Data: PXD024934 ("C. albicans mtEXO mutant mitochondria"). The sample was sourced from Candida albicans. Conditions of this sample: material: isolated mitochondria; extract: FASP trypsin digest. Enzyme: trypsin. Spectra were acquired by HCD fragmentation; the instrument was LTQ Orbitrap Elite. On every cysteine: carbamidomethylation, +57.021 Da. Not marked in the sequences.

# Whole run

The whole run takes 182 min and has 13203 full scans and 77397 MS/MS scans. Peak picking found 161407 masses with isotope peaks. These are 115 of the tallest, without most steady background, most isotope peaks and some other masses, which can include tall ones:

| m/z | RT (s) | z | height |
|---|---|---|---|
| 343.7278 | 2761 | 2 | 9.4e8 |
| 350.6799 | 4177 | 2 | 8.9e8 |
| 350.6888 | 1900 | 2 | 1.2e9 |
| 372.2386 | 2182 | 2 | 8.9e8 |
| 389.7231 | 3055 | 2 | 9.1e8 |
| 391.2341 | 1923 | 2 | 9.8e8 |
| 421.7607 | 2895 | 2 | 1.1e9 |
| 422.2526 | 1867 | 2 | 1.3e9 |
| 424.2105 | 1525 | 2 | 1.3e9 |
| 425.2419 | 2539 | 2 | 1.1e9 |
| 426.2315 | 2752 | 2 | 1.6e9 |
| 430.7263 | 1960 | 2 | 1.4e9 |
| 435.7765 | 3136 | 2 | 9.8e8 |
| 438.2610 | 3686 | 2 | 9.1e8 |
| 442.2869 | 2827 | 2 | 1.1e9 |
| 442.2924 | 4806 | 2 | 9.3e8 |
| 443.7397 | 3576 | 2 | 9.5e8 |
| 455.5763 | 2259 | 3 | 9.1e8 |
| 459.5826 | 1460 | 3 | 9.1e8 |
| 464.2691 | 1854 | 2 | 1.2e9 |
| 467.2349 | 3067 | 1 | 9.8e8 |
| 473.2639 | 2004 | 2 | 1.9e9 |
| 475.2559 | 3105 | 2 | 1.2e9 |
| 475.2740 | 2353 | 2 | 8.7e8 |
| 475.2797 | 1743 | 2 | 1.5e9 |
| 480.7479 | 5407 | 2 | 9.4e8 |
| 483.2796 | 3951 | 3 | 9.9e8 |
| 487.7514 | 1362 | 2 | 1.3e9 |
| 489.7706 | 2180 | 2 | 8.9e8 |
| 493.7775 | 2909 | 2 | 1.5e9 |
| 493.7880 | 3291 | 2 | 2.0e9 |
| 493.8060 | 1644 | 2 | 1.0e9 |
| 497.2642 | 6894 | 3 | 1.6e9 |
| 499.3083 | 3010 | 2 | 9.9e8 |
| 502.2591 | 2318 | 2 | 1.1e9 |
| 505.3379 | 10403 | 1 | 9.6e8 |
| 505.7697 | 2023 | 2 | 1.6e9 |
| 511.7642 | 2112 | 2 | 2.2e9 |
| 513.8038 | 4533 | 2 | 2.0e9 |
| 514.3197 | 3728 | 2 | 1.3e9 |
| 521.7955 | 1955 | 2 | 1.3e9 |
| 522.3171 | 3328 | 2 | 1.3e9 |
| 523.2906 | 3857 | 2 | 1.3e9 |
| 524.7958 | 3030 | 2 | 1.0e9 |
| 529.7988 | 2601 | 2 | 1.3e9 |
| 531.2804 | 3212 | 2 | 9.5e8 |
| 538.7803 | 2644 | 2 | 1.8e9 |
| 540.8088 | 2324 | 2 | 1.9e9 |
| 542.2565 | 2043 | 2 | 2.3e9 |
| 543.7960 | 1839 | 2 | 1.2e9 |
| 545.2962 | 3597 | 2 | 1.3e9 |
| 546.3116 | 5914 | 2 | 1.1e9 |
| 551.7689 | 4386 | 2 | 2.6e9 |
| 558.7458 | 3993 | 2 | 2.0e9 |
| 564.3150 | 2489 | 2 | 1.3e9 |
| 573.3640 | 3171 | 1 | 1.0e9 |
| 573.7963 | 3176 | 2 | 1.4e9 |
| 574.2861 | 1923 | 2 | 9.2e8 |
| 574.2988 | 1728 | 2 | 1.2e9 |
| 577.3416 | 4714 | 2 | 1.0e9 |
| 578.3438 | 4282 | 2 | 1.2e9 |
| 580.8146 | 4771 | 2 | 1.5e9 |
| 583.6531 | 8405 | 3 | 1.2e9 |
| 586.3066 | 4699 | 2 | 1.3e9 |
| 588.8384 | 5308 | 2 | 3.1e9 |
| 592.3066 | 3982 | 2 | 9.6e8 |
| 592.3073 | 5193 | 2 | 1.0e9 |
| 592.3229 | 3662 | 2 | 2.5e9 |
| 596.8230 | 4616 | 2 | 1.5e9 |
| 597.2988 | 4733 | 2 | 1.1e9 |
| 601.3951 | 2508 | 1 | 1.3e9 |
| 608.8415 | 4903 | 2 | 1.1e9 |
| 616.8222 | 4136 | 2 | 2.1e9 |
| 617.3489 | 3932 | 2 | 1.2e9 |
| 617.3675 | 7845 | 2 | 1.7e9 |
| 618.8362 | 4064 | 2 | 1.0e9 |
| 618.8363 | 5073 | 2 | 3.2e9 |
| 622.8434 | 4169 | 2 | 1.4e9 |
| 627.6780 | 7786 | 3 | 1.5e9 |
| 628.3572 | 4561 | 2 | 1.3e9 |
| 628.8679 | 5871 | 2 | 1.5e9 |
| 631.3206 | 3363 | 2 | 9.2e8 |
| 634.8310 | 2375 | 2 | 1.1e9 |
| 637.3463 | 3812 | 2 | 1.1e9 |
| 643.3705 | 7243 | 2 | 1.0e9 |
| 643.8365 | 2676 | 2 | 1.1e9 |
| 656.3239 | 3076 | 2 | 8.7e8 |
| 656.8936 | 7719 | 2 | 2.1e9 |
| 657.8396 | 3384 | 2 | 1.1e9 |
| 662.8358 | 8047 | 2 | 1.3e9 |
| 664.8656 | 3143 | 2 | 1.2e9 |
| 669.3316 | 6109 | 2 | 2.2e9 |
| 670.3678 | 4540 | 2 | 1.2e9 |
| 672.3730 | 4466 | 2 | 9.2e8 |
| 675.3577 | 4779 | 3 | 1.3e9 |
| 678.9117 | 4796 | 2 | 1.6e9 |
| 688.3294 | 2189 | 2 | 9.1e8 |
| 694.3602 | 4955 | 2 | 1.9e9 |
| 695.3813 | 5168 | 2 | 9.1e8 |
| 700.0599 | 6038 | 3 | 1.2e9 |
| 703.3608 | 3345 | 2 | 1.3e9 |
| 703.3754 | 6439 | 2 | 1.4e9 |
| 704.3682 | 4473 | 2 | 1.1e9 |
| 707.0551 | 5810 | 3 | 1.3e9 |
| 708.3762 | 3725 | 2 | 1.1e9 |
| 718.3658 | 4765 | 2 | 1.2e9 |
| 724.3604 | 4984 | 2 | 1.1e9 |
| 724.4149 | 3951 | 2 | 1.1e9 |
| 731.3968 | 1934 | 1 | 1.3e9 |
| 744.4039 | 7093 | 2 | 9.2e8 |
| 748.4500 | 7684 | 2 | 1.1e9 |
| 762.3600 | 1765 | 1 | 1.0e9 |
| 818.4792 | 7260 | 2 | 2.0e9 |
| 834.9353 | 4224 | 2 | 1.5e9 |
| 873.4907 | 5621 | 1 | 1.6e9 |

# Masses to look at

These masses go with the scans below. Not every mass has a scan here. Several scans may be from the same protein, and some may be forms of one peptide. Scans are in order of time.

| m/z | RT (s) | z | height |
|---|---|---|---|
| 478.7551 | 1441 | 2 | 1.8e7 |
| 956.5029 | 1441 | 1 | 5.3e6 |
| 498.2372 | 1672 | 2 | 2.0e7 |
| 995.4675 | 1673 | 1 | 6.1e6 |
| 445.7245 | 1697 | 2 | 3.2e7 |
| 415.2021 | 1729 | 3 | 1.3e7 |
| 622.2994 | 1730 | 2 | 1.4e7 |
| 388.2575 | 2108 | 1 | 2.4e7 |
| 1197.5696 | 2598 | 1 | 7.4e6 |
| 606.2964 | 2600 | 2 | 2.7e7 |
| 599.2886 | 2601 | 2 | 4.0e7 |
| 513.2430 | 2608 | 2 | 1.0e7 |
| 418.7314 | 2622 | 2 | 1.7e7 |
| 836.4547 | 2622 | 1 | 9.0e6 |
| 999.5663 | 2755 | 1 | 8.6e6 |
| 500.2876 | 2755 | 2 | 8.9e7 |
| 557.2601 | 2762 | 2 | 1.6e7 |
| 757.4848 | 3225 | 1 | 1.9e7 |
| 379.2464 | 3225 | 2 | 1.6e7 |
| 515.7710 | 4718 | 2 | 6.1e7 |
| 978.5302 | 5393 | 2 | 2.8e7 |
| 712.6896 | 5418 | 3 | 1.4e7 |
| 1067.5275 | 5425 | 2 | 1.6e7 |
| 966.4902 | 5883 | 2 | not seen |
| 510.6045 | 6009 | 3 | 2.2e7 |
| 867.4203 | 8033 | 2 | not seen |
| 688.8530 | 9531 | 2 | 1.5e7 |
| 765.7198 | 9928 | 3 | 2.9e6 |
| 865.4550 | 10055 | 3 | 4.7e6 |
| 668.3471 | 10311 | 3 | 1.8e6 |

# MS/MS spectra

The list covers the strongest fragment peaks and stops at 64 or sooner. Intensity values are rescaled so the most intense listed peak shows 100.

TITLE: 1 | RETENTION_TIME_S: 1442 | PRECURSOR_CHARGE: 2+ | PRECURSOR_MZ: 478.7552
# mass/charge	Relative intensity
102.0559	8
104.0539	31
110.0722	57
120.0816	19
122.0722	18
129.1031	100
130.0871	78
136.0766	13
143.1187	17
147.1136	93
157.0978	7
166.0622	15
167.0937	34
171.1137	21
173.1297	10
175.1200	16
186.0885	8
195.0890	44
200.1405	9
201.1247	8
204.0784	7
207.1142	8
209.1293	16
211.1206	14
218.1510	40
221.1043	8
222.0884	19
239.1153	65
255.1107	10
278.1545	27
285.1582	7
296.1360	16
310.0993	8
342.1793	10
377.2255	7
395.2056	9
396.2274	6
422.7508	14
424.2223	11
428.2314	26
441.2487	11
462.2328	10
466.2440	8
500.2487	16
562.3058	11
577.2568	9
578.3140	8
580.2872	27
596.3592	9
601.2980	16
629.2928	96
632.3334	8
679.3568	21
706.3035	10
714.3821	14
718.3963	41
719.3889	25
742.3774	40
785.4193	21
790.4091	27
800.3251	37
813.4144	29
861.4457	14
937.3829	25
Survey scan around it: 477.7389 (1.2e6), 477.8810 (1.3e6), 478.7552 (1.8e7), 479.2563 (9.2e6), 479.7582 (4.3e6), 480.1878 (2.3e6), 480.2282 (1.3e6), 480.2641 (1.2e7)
Match: THGVANVMK, probability 0.99
Ion assignments: immonium M at 104.0539, immonium H at 110.0722, y1-18 at 129.1031, y1-17 at 130.0871, y1 at 147.1136, a2 at 211.1206, b2-18 at 221.1043, b2 at 239.1153, y2 at 278.1545, int VAN at 285.1582, b3 at 296.1360, int GVAN at 342.1793, y3 at 377.2255, b4 at 395.2056, y8^2 at 428.2314, b5 at 466.2440, y5 at 562.3058, b6 at 580.2872, b7 at 679.3568, y7 at 718.3963

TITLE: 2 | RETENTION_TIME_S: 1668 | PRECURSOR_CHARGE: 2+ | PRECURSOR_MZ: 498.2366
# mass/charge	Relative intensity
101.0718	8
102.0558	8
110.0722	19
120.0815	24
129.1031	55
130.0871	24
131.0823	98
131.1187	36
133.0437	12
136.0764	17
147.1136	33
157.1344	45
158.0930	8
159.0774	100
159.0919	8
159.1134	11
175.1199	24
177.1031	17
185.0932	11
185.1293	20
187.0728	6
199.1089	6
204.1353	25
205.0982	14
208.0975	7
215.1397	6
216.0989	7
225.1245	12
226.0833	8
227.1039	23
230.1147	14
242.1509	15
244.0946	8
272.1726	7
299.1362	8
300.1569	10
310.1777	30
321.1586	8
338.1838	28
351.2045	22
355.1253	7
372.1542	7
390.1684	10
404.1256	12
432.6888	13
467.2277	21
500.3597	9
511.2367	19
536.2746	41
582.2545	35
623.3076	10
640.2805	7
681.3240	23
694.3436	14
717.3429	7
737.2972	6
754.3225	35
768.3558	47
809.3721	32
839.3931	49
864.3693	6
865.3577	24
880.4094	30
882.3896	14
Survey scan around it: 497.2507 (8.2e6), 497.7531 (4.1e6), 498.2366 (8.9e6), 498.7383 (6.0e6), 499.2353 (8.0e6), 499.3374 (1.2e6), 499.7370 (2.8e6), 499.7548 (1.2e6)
Match: IQNECFGK, probability 0.99
Ion assignments: immonium Q at 101.0718, immonium E at 102.0558, immonium F at 120.0815, y1-18 at 129.1031, y1-17 at 130.0871, immonium C(cam) at 133.0437, y1 at 147.1136, y2 at 204.1353, b2-17 at 225.1245, b2 at 242.1509, b3-18 at 338.1838, y3 at 351.2045, int QNE at 372.1542, int NEC at 404.1256, y7-18^2 at 432.6888, b4-18 at 467.2277, y4 at 511.2367, y5 at 640.2805, y6-17 at 737.2972, y6 at 754.3225, y7-18 at 864.3693, y7-17 at 865.3577, y7 at 882.3896
Looks chimeric with: IADASPEYK (2+), giving b2 at 185.1293, b3 at 300.1569, y2 at 310.1777, y4 at 536.2746, y5 at 623.3076, y6 at 694.3436, y7 at 809.3721, y8 at 880.4094

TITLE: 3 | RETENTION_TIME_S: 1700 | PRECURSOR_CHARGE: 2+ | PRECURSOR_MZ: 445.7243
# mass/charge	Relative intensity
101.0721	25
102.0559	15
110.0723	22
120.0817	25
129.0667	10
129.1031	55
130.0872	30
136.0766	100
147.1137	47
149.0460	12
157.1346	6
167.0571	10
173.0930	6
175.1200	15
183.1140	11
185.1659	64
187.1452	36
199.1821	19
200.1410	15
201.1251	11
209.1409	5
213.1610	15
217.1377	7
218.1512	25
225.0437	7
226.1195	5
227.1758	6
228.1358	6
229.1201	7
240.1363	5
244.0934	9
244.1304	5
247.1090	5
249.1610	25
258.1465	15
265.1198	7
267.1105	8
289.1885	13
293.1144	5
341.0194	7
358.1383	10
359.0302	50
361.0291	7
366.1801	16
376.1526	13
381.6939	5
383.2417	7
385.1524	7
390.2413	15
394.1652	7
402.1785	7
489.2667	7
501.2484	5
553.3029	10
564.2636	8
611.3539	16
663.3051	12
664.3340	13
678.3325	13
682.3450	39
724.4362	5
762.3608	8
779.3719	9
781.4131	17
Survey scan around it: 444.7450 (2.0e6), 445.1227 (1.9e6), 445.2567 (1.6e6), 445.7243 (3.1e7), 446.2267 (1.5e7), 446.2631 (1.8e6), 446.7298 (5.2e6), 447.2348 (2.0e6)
Match: ICQVGADK, probability 0.90
Ion assignments: immonium Q at 101.0721, y1-18 at 129.1031, y1-17 at 130.0872, y1 at 147.1137, y2-18 at 244.1304, b3-17 at 385.1524, b3 at 402.1785, y5 at 489.2667, b4 at 501.2484

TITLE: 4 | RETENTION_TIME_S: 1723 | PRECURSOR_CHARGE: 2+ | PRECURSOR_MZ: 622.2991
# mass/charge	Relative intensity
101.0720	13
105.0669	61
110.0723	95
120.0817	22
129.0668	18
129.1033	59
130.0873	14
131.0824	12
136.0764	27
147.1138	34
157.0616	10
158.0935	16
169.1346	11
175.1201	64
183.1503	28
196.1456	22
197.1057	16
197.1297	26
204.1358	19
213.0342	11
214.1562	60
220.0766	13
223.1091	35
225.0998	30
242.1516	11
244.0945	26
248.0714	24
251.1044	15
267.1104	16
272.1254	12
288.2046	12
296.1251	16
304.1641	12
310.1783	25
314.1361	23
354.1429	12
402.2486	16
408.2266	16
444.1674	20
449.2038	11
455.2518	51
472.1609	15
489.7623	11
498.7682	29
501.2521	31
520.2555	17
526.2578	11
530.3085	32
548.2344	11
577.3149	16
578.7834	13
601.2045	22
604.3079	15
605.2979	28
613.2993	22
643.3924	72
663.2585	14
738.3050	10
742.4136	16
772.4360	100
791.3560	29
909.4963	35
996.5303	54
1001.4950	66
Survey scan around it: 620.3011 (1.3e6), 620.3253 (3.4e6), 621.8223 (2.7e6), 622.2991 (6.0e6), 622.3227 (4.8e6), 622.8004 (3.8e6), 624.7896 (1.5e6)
Match: SCSHELQNLR, probability 0.99
Ion assignments: immonium Q at 101.0720, immonium H at 110.0723, y1-17 at 158.0935, y1 at 175.1201, int SH-28 at 197.1057, int LQ-28 at 214.1562, a2 at 220.0766, int SH at 225.0998, int LQ at 242.1516, b2 at 248.0714, int HE at 267.1104, y2 at 288.2046, int SHE at 354.1429, y3 at 402.2486, a4 at 444.1674, y7^2 at 455.2518, b4 at 472.1609, y8-18^2 at 489.7623, y8^2 at 498.7682, y4 at 530.3085, y9^2 at 578.7834, b5 at 601.2045, precursor-18^2 at 613.2993, y5 at 643.3924, y6 at 772.4360, y7 at 909.4963, y8 at 996.5303

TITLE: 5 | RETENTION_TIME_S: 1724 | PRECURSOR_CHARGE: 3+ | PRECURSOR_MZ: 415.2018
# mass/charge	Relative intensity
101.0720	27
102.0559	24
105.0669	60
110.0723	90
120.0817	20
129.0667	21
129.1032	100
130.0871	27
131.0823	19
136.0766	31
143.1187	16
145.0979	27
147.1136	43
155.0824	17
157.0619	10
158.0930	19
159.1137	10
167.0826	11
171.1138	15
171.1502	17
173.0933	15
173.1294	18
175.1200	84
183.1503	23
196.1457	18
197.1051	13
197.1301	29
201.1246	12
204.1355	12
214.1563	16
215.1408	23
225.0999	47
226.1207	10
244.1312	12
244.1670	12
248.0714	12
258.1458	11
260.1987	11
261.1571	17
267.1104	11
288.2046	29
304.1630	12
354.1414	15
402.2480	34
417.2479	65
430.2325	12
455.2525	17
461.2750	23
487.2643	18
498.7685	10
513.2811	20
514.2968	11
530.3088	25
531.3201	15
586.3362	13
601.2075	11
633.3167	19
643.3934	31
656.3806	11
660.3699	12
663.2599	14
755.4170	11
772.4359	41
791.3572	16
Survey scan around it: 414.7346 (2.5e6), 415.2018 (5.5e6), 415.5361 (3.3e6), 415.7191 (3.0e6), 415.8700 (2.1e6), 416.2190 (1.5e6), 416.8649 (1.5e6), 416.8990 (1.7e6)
The same neutral mass as scan 4, at another charge and at about the same time. Recurring here: scan 4's y1, y2, y3, y4, y5, y6, y7^2 and y8^2.
Match: SCSHELQNLR, probability 0.99
Ion assignments: immonium Q at 101.0720, immonium E at 102.0559, immonium H at 110.0723, y1-17 at 158.0930, y1 at 175.1200, b2 at 248.0714, y2 at 288.2046, int SHE at 354.1414, y3 at 402.2480, y7^2 at 455.2525, y8^2 at 498.7685, y4-17 at 513.2811, y4 at 530.3088, b5 at 601.2075, y5 at 643.3934, y6 at 772.4359

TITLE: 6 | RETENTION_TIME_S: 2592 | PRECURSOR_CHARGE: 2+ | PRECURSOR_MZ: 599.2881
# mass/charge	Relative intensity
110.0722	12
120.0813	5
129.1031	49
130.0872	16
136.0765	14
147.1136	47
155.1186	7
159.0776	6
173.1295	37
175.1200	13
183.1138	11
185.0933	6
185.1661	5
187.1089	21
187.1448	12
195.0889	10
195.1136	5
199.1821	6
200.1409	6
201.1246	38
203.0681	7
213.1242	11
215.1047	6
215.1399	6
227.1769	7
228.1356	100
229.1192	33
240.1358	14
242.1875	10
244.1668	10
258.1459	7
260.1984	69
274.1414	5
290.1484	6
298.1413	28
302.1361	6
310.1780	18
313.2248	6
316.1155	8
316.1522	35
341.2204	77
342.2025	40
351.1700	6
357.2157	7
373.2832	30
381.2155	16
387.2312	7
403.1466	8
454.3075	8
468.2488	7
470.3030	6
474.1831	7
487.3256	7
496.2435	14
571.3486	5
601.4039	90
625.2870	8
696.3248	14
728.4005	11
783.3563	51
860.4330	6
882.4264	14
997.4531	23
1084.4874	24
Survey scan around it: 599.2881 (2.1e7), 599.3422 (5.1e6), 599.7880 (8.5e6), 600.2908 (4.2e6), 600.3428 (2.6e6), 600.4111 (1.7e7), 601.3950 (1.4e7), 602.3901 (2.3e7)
Match: LSDVSAEDAYK, probability 0.99
Ion assignments: y1-18 at 129.1031, y1-17 at 130.0872, immonium Y at 136.0765, y1 at 147.1136, a2 at 173.1295, b2-18 at 183.1138, b2 at 201.1246, int VSA-18 at 240.1358, int VSA at 258.1459, b3-18 at 298.1413, int SDV at 302.1361, y2 at 310.1780, int AED at 316.1155, b3 at 316.1522, y3 at 381.2155, int SAED at 403.1466, y4 at 496.2435, y5 at 625.2870, y6 at 696.3248, y7 at 783.3563, y8 at 882.4264, y9 at 997.4531, y10 at 1084.4874

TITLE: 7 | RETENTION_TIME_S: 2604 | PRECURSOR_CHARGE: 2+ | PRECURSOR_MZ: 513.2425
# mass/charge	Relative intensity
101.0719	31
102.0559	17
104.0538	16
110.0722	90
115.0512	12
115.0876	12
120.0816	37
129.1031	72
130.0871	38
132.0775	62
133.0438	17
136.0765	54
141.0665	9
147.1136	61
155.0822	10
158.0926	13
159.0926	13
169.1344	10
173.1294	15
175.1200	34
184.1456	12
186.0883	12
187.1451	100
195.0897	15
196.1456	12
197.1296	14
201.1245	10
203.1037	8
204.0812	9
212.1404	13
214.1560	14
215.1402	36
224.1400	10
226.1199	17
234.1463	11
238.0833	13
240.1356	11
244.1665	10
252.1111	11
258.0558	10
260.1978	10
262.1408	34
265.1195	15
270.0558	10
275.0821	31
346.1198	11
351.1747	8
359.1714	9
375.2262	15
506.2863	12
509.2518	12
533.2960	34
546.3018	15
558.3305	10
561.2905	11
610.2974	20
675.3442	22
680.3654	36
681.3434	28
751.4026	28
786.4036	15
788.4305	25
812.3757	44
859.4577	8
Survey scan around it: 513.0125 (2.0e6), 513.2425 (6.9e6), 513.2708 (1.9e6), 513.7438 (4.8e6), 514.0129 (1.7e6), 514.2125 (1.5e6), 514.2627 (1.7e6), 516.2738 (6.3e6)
Match: NCAFGTIDK, probability 0.99
Ion assignments: immonium F at 120.0816, y1-18 at 129.1031, y1-17 at 130.0871, immonium C(cam) at 133.0438, y1 at 147.1136, b2-17 at 258.0558, y2 at 262.1408, b2 at 275.0821, b3 at 346.1198, y3 at 375.2262, y5 at 533.2960, y6 at 680.3654, y7 at 751.4026

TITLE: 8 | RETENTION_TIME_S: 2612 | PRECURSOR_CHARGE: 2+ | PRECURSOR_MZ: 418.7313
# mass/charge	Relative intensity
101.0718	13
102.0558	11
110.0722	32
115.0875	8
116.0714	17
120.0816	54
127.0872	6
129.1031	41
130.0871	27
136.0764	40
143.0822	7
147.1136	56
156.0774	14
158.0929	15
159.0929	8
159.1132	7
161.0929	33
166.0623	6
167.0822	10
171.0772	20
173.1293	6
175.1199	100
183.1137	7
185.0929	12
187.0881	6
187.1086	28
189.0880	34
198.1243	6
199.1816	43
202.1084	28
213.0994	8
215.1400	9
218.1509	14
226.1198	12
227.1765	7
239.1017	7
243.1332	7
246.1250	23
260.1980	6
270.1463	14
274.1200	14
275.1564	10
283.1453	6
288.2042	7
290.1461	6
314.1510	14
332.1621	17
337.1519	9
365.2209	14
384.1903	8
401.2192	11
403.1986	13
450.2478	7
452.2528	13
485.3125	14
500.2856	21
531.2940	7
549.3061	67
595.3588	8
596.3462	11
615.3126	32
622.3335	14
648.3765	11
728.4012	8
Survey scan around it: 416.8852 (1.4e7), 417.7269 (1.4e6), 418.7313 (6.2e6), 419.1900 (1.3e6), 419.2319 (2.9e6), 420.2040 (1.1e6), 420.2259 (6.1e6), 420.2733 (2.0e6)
Match: TSVPSFAK, probability 0.99
Ion assignments: immonium F at 120.0816, y1-18 at 129.1031, y1-17 at 130.0871, y1 at 147.1136, a2 at 161.0929, b2-18 at 171.0772, b2 at 189.0880, y2 at 218.1509, b3-18 at 270.1463, y5^2 at 275.1564, int PSF-18 at 314.1510, int PSF at 332.1621, y3 at 365.2209, int PSFA at 403.1986, y4 at 452.2528, y5-18 at 531.2940, y5 at 549.3061, y6 at 648.3765

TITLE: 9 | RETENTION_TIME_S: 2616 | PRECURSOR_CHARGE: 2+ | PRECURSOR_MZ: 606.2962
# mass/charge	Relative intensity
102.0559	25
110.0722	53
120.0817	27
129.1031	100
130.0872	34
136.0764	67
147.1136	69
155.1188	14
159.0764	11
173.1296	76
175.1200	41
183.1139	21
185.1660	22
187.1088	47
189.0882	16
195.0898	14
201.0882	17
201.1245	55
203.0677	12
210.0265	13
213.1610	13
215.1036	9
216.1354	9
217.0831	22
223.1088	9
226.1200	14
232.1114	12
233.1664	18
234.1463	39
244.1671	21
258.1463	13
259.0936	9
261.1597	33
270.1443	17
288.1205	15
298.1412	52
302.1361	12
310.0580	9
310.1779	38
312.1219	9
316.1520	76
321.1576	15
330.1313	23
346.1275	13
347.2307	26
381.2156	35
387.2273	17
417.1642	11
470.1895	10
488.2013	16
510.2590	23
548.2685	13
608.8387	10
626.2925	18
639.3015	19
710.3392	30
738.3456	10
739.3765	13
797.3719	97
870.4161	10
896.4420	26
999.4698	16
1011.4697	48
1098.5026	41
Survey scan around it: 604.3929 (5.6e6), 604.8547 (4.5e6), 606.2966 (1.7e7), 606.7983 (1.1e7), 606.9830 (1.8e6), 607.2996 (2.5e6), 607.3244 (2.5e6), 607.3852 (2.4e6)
Match: LSDVSAEEAYK, probability 0.99
Ion assignments: immonium E at 102.0559, y1-18 at 129.1031, y1-17 at 130.0872, immonium Y at 136.0764, y1 at 147.1136, int SA at 159.0764, a2 at 173.1296, b2-18 at 183.1139, int VS at 187.1088, int AE at 201.0882, b2 at 201.1245, int SD at 203.0677, int DV at 215.1036, int VSA at 258.1463, int EE at 259.0936, int SAE at 288.1205, b3-18 at 298.1412, int SDV at 302.1361, y2 at 310.1779, int AEE-18 at 312.1219, b3 at 316.1520, int AEE at 330.1313, y3 at 381.2156, int SAEE at 417.1642, y4 at 510.2590, y5 at 639.3015, y6 at 710.3392, y7 at 797.3719, y8 at 896.4420, y9 at 1011.4697, y10 at 1098.5026

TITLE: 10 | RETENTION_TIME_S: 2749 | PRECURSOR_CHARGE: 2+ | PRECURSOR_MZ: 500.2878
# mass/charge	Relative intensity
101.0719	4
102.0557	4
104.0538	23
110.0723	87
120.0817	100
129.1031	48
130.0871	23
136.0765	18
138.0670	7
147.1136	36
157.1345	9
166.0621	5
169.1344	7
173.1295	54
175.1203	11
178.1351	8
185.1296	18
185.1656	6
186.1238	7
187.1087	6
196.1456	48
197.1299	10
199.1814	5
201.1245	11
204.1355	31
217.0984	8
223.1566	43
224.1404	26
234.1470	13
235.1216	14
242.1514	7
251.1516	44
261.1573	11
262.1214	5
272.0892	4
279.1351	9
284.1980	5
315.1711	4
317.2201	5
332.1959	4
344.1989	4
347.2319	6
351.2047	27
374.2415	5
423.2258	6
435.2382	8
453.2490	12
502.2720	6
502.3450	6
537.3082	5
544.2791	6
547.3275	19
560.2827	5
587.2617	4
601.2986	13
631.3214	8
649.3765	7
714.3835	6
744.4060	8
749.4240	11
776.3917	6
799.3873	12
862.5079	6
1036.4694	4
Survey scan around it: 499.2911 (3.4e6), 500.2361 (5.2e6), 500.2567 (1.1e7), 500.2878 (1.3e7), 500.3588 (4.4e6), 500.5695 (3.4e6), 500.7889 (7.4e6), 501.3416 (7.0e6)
Match: HLTTPVFGK, probability 0.99
Ion assignments: immonium H at 110.0723, immonium F at 120.0817, y1-18 at 129.1031, y1-17 at 130.0871, y1 at 147.1136, int PV-28 at 169.1344, y2-18 at 186.1238, y2-17 at 187.1087, int PV at 197.1299, y2 at 204.1355, a2 at 223.1566, b2 at 251.1516, int PVF at 344.1989, y3 at 351.2047, b4-18 at 435.2382, b4 at 453.2490, y5 at 547.3275, b6 at 649.3765, y7 at 749.4240, y8 at 862.5079

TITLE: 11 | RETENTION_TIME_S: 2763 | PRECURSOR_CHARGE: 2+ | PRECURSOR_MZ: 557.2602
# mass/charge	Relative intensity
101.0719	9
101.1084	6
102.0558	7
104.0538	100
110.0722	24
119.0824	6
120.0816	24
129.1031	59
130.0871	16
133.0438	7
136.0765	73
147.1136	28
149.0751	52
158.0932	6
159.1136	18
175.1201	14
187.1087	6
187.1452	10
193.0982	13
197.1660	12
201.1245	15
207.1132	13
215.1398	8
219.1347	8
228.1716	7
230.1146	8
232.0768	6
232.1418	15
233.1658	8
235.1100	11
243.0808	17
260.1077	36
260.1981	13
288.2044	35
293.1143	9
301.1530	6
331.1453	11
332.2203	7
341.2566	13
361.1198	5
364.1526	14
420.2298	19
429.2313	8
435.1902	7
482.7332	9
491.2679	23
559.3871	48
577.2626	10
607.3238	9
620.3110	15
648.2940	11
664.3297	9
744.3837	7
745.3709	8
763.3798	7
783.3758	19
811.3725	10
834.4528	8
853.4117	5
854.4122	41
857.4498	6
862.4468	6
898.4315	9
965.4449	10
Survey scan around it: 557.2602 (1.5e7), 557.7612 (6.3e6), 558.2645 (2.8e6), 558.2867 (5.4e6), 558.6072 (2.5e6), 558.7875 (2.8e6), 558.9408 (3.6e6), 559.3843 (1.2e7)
Match: MQAYEACLK, probability 0.99
Ion assignments: immonium Q at 101.0719, immonium K at 101.1084, immonium E at 102.0558, immonium M at 104.0538, y1-18 at 129.1031, y1-17 at 130.0871, immonium C(cam) at 133.0438, immonium Y at 136.0765, y1 at 147.1136, int AY-28 at 207.1132, int AC at 232.0768, int AY at 235.1100, b2-17 at 243.0808, b2 at 260.1077, y2 at 260.1981, int YE at 293.1143, b3 at 331.1453, int EAC at 361.1198, int AYE at 364.1526, y3 at 420.2298, int AYEA at 435.1902, y8-18^2 at 482.7332, y4 at 491.2679, y5 at 620.3110, y6 at 783.3758, y7 at 854.4122, y8-17 at 965.4449

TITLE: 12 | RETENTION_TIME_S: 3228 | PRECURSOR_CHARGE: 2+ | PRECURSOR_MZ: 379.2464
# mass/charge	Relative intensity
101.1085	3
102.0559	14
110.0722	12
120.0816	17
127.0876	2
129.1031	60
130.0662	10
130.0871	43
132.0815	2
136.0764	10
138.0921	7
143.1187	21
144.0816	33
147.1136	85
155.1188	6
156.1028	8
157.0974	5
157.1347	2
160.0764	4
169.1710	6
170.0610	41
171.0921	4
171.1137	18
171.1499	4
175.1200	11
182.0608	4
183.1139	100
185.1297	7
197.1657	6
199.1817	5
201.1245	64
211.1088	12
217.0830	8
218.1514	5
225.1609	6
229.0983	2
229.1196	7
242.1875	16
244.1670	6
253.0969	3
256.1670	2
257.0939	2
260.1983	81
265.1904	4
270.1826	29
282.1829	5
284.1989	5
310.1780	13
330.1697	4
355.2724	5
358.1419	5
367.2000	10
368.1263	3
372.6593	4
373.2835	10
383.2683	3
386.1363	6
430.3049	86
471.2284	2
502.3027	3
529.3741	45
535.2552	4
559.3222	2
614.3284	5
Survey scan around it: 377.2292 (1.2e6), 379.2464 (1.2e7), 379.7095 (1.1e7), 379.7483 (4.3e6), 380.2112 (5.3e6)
Match: EVVGLLK, probability 0.90
Ion assignments: immonium K at 101.1085, a1 at 102.0559, y1-18 at 129.1031, y1-17 at 130.0871, int GL-28 at 143.1187, y1 at 147.1136, int VG at 157.0974, int GL at 171.1137, a2 at 201.1245, b2-18 at 211.1088, b2 at 229.1196, y2-18 at 242.1875, int VVG at 256.1670, y2 at 260.1983, y5^2 at 265.1904, int VGL at 270.1826, int GLL at 284.1989, b3-18 at 310.1780, y3-18 at 355.2724, b4-18 at 367.2000, y3 at 373.2835, int VGLL at 383.2683, y4 at 430.3049, y5 at 529.3741

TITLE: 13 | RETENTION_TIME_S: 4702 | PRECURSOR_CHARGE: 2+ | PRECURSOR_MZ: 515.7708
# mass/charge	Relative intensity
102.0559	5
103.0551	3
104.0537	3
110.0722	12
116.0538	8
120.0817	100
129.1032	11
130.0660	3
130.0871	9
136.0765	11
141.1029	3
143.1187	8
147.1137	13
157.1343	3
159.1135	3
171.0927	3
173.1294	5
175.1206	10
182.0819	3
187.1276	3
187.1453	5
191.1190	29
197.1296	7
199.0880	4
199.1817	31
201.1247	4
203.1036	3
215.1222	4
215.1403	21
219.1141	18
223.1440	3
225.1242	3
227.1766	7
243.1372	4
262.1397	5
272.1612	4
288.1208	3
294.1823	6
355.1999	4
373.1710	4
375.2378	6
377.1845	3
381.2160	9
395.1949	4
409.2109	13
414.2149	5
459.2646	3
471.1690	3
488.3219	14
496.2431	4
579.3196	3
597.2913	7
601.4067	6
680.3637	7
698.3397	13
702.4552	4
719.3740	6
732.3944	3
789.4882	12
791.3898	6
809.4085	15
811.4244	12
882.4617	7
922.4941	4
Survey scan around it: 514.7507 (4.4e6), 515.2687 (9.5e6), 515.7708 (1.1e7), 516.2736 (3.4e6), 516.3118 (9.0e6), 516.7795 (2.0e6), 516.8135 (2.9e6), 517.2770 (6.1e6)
Match: FALTTDSFK with an M+1 precursor, probability 0.99
Ion assignments: immonium F at 120.0817, y1-18 at 129.1032, y1-17 at 130.0871, y1 at 147.1137, int LT-28 at 187.1453, a2 at 191.1190, int LT-18 at 197.1296, int TT at 203.1036, int LT at 215.1403, b2 at 219.1141, y2 at 294.1823, y3 at 381.2160, y4 at 496.2431, y5 at 597.2913, y6 at 698.3397, y7 at 811.4244, y8 at 882.4617

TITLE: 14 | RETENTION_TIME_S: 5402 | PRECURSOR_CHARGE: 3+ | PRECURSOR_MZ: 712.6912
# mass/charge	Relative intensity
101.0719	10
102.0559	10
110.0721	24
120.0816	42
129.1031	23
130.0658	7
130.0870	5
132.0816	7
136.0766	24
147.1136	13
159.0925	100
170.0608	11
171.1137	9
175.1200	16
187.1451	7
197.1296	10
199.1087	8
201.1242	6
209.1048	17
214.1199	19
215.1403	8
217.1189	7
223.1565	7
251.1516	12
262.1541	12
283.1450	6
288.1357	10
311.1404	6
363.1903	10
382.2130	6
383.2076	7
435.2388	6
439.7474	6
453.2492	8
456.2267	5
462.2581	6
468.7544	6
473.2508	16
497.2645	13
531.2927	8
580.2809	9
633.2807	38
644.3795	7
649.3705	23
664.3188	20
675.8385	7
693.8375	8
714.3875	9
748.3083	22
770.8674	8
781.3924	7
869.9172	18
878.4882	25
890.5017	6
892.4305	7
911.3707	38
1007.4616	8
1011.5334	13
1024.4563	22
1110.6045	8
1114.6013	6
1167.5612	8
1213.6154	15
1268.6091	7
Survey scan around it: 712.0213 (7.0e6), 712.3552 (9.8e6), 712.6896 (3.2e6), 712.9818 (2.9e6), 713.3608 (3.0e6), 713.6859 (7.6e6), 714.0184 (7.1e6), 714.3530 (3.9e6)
Match: HLTTPVFGTGVIYDCPNSR with an M+2 precursor, probability 0.99
Ion assignments: immonium H at 110.0721, immonium F at 120.0816, immonium Y at 136.0766, int TP-28 at 171.1137, y1 at 175.1200, int LT-28 at 187.1451, int PV at 197.1296, int TP at 199.1087, int LT at 215.1403, a2 at 223.1565, b2 at 251.1516, y2 at 262.1541, b4-18 at 435.2388, b4 at 453.2492, y4-17 at 456.2267, b9-18^2 at 468.7544, y4 at 473.2508, b10-18^2 at 497.2645, y5 at 633.2807, b6 at 649.3705, y6 at 748.3083, y7 at 911.3707, b10 at 1011.5334, y8 at 1024.4563, b11 at 1110.6045

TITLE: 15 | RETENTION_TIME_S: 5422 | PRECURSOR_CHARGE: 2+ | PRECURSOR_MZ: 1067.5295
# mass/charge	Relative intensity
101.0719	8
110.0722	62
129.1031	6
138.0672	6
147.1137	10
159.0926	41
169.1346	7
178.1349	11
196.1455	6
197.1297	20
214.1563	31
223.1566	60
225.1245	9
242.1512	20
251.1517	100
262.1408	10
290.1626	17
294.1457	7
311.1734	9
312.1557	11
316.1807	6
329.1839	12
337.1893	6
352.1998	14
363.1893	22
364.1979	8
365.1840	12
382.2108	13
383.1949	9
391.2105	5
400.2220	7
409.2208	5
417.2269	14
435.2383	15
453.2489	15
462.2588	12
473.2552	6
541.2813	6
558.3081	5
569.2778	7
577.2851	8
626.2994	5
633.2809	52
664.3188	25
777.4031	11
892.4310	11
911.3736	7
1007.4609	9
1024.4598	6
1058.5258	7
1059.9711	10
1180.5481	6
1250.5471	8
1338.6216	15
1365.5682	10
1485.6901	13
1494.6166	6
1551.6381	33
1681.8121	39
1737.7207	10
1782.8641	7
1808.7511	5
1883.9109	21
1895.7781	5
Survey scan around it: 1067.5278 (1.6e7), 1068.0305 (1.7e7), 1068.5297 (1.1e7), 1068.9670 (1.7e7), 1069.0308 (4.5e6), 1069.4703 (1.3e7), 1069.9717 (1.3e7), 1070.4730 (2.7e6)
Match: HLTTPVFGTGVIYDCPNSR, probability 0.99
Ion assignments: immonium H at 110.0722, int PV-28 at 169.1346, int PV at 197.1297, a2 at 223.1566, b2 at 251.1517, b3 at 352.1998, b4-18 at 435.2383, b4 at 453.2489, y4 at 473.2552, y5 at 633.2809, y7 at 911.3736, y8 at 1024.4598, precursor-18^2 at 1058.5258, y10 at 1180.5481, y12 at 1338.6216, y13 at 1485.6901, y15 at 1681.8121, y16 at 1782.8641, y17 at 1883.9109

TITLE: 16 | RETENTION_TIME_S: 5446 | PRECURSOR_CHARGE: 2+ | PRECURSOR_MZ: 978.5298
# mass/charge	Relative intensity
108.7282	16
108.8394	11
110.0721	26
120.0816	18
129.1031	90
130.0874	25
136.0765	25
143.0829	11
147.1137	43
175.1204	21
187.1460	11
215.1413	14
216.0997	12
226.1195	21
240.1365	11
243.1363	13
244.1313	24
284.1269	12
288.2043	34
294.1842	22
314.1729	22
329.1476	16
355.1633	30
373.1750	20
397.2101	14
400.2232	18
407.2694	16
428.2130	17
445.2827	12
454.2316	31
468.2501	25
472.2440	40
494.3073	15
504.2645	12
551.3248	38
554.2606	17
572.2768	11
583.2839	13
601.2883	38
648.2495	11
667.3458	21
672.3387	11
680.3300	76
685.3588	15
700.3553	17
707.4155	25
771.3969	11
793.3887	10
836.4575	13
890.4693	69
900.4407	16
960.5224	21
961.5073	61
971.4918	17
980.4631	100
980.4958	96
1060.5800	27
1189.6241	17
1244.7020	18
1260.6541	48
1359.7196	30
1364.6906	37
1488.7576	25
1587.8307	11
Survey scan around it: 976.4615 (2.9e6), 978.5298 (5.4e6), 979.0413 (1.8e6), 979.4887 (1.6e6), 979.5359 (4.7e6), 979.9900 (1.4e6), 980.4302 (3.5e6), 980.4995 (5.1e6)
Match: none found

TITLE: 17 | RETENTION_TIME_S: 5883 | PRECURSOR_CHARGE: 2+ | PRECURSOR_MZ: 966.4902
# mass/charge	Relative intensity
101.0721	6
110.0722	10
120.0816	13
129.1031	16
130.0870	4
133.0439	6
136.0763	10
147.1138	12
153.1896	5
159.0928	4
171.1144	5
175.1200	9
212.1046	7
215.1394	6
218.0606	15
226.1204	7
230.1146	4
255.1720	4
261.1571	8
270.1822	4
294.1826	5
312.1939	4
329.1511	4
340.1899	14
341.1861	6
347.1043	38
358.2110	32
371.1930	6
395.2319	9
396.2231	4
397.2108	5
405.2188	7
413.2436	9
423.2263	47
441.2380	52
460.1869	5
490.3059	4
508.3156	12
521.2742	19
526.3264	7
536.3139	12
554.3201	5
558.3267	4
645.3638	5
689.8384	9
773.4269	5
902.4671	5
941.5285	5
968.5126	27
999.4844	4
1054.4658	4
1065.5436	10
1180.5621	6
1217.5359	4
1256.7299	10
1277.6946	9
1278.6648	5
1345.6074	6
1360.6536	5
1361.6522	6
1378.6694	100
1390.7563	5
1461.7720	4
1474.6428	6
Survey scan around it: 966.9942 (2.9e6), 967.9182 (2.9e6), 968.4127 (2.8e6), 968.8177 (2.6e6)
Match: no peptide assigned

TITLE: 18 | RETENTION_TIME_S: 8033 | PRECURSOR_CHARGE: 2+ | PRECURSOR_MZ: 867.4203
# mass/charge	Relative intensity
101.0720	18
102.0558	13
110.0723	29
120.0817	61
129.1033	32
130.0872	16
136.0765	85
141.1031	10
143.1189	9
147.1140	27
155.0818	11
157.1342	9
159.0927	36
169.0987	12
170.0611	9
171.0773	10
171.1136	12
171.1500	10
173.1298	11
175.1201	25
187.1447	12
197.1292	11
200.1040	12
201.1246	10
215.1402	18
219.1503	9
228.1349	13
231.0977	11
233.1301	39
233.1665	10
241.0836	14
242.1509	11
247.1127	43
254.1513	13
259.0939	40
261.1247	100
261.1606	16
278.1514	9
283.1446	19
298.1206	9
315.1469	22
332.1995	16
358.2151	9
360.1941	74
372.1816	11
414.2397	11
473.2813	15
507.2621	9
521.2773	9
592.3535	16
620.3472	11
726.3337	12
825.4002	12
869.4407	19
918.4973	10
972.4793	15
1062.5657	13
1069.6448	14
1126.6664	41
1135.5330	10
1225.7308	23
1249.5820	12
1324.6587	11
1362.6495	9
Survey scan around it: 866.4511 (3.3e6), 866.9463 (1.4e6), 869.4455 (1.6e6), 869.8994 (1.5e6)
Match: EEILNYFVTDESFK, probability 0.99
Ion assignments: a1 at 102.0558, immonium F at 120.0817, y1-18 at 129.1033, y1-17 at 130.0872, immonium Y at 136.0765, y1 at 147.1140, a2 at 231.0977, b2-18 at 241.0836, b2 at 259.0939, b3 at 372.1816, y6 at 726.3337, y7 at 825.4002, y8 at 972.4793, y9 at 1135.5330, y10 at 1249.5820, y11 at 1362.6495

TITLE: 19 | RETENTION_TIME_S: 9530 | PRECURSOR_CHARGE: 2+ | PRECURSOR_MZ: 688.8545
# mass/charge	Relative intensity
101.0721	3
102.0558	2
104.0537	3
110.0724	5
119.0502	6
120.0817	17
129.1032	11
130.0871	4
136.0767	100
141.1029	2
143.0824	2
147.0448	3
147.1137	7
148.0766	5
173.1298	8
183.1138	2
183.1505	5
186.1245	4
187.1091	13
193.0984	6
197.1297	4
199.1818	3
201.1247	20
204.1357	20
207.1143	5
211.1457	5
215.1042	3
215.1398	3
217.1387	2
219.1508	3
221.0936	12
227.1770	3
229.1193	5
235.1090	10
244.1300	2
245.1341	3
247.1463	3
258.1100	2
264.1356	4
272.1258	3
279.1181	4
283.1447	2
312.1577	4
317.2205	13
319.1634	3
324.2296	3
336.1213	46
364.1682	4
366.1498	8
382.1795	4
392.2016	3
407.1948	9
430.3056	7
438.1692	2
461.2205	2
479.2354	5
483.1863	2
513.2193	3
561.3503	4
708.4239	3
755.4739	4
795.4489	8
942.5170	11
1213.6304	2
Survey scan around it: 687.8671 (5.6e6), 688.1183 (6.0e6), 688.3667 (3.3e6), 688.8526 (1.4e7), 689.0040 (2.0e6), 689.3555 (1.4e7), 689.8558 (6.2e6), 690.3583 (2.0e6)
Match: YGDVFSFMLLGK, probability 0.99
Ion assignments: immonium M at 104.0537, immonium F at 120.0817, y1-18 at 129.1032, y1-17 at 130.0871, immonium Y at 136.0767, y1 at 147.1137, y2-18 at 186.1245, y2-17 at 187.1091, a2 at 193.0984, int LL-28 at 199.1818, y2 at 204.1357, int FS-28 at 207.1143, int DV at 215.1042, int ML-28 at 217.1387, int VF-28 at 219.1508, b2 at 221.0936, int LL at 227.1770, int FS at 235.1090, int ML at 245.1341, int VF at 247.1463, int GDV at 272.1258, int FM at 279.1181, y3 at 317.2205, b3 at 336.1213, int FSF-18 at 364.1682, int SFM at 366.1498, int FSF at 382.1795, int FML at 392.2016, y4 at 430.3056, int SFML at 479.2354, int FSFM at 513.2193, y5 at 561.3503, y7 at 795.4489, y8 at 942.5170, y11 at 1213.6304

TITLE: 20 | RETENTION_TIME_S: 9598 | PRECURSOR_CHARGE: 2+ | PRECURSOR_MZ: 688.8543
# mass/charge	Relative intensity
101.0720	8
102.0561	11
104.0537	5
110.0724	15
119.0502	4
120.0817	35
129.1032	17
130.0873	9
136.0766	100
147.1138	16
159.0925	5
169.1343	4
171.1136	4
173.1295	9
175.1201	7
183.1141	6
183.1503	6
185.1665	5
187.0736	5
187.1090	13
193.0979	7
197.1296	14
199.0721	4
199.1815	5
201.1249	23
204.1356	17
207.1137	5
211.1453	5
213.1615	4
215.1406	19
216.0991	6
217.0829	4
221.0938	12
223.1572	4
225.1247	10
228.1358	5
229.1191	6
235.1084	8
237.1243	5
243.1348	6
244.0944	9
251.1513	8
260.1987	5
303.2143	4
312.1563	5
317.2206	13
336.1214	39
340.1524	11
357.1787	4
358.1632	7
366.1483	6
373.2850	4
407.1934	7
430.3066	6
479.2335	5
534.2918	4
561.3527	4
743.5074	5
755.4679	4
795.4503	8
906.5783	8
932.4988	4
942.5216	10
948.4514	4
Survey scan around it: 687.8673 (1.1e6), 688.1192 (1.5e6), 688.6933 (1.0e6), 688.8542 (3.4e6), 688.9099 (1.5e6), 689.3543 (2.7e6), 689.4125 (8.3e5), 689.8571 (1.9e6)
Same precursor as scan 19. Recurring here: that scan's b3, y1, y2, y3, y4, y5, y7 and y8.
Match: YGDVFSFMLLGK, probability 0.99
Ion assignments: immonium M at 104.0537, immonium F at 120.0817, y1-18 at 129.1032, y1-17 at 130.0873, immonium Y at 136.0766, y1 at 147.1138, int LG at 171.1136, y2-17 at 187.1090, a2 at 193.0979, y2 at 204.1356, int FS-28 at 207.1137, b2 at 221.0938, int FS at 235.1084, y3 at 317.2206, b3 at 336.1214, int SFM at 366.1483, y4 at 430.3066, int SFML at 479.2335, y5 at 561.3527, y7 at 795.4503, y8 at 942.5216

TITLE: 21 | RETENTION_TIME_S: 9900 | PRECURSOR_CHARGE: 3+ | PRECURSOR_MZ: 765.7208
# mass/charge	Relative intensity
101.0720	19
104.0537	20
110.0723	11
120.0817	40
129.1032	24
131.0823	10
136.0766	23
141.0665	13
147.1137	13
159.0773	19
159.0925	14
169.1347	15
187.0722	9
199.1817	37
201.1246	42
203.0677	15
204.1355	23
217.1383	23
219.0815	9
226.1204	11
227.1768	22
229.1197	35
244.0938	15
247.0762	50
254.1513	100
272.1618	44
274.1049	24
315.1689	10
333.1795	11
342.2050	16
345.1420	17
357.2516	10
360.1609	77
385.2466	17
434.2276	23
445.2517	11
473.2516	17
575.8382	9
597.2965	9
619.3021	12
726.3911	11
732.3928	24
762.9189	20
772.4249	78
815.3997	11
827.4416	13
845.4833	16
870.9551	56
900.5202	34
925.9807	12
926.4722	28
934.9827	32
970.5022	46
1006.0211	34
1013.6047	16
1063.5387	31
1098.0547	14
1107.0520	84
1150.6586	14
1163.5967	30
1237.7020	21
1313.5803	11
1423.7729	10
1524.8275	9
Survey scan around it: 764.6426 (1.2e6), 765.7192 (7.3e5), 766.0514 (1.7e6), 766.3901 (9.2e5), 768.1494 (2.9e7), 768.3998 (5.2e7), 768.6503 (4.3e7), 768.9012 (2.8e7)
Match: [Acetyl]-MDQTKPGFLDQFLLEDISR, probability 0.60 or none of these, probability 0.40
Ion assignments: immonium Q at 101.0720, immonium M at 104.0537, immonium F at 120.0817, y5 at 619.3021, y6 at 732.3928, y7 at 845.4833

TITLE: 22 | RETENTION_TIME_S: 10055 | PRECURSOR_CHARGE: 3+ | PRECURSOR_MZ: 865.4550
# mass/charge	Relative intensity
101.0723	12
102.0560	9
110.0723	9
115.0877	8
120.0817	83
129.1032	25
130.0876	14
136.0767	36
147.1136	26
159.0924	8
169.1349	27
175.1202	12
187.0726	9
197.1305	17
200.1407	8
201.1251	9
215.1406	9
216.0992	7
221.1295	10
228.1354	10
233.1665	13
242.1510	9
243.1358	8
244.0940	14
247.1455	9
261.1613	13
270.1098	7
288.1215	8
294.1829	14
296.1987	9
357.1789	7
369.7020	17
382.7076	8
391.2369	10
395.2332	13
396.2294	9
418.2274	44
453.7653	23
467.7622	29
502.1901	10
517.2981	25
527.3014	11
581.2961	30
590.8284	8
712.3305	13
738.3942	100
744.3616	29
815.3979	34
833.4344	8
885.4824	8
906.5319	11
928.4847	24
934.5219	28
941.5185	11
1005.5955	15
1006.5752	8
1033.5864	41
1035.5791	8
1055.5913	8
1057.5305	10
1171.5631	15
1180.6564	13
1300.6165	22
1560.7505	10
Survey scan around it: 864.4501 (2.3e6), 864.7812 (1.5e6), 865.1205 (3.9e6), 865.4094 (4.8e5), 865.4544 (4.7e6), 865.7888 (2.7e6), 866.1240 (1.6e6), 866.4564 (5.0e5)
Match: unidentified
Seems to contain ions of: AAIRDPNPVVFLENEIAYGETFK (3+), giving y1 at 147.1136, y2 at 294.1829, y5 at 581.2961, b7 at 738.3942, y6 at 744.3616, y7 at 815.3979, y10 at 1171.5631, y13 at 1560.7505

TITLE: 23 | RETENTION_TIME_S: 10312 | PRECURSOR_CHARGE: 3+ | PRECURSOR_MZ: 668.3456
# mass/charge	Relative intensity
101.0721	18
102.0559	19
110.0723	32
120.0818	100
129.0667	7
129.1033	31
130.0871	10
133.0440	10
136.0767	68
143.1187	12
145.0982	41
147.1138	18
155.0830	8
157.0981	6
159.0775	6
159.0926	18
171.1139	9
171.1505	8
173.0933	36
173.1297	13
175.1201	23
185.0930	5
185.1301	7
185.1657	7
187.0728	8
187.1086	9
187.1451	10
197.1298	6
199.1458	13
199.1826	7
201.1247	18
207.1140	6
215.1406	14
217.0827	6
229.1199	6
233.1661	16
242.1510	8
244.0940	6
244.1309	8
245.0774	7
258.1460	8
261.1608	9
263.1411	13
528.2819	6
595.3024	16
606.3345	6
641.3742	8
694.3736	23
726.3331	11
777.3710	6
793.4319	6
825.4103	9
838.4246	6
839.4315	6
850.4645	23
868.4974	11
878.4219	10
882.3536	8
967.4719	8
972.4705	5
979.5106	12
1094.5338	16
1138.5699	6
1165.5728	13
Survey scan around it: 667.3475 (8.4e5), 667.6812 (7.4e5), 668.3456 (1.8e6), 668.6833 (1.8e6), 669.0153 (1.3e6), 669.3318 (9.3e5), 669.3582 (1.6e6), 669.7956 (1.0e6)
Relative to scan 18, the neutral mass is about 269.19 Da heavier. Shared peaks include that scan's y1, y6, y7 and y8. Moved by the same mass: scan 18's b2 to 528.2819 (b4 here), b3 to 641.3742 (b5 here).
Match: IREEILNYFVTDESFK, probability 0.90
Ion assignments: immonium E at 102.0559, immonium F at 120.0818, y1-18 at 129.1033, y1-17 at 130.0871, immonium Y at 136.0767, y1 at 147.1138, b4 at 528.2819, b5 at 641.3742, y6 at 726.3331, y7 at 825.4103, b7-18 at 850.4645, b7 at 868.4974, y8 at 972.4705

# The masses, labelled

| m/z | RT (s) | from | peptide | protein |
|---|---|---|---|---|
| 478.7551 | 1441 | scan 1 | THGVANVMK | ERG11 |
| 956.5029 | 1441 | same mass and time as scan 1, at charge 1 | THGVANVMK | ERG11 |
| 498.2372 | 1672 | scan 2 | IQNECFGK | IMS import disulfide relay-system CHCH-CHCH-like Cx9C domain-containing protein (Q5A1L3) |
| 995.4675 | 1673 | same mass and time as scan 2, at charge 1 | IQNECFGK | IMS import disulfide relay-system CHCH-CHCH-like Cx9C domain-containing protein (Q5A1L3) |
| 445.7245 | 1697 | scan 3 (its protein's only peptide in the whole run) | ICQVGADK | DUS3 (rests on one peptide) |
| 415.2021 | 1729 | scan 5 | SCSHELQNLR | IMS import disulfide relay-system CHCH-CHCH-like Cx9C domain-containing protein (Q5A1L3) |
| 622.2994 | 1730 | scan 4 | SCSHELQNLR | IMS import disulfide relay-system CHCH-CHCH-like Cx9C domain-containing protein (Q5A1L3) |
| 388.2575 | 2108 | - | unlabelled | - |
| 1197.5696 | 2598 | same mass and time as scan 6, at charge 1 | LSDVSAEDAYK | ERG11 |
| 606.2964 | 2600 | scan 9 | LSDVSAEEAYK | a variant or close relative of ERG11 |
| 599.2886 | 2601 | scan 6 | LSDVSAEDAYK | ERG11 |
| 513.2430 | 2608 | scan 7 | NCAFGTIDK | IMS import disulfide relay-system CHCH-CHCH-like Cx9C domain-containing protein (Q5A1L3) |
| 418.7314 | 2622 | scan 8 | TSVPSFAK | IMS import disulfide relay-system CHCH-CHCH-like Cx9C domain-containing protein (Q5A1L3) |
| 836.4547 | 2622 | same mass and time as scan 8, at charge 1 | TSVPSFAK | IMS import disulfide relay-system CHCH-CHCH-like Cx9C domain-containing protein (Q5A1L3) |
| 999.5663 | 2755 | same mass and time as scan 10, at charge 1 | HLTTPVFGK | ERG11 |
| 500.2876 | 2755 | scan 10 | HLTTPVFGK | ERG11 |
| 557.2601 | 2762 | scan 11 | MQAYEACLK | IMS import disulfide relay-system CHCH-CHCH-like Cx9C domain-containing protein (Q5A1L3) |
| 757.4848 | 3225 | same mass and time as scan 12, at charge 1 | EVVGLLK | a variant or close relative of ERG11 |
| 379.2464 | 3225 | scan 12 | EVVGLLK | a variant or close relative of ERG11 |
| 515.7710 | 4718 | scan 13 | FALTTDSFK with an M+1 precursor | ERG11 |
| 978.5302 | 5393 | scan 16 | unlabelled | - |
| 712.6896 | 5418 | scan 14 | HLTTPVFGTGVIYDCPNSR with an M+2 precursor | a variant or close relative of ERG11 |
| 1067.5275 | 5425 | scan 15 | HLTTPVFGTGVIYDCPNSR | a variant or close relative of ERG11 |
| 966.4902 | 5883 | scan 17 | unlabelled | - |
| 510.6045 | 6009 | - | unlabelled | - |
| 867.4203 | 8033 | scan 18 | EEILNYFVTDESFK | ERG11 |
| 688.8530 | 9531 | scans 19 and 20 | YGDVFSFMLLGK | ERG11 |
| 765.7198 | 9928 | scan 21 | [Acetyl]-MDQTKPGFLDQFLLEDISR (uncertain) | IMS import disulfide relay-system CHCH-CHCH-like Cx9C domain-containing protein (Q5A1L3), if the peptide is right |
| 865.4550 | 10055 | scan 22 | unlabelled | - |
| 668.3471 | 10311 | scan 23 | IREEILNYFVTDESFK | ERG11 |

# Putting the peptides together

- Scans 1, 6, 9, 10, 12, 13, 14, 15, 18, 19, 20 and 23: 10 peptides of Lanosterol 14-alpha demethylase (ERG11, P10613) or of its close relatives.
- Scans 2, 4, 5, 7, 8 and 11: 5 peptides of IMS import disulfide relay-system CHCH-CHCH-like Cx9C domain-containing protein (CAALFM_C500850CA, Q5A1L3). These scans cover residues 55-79 and 87-105 of its 105 residues. Scan 21 may belong here too.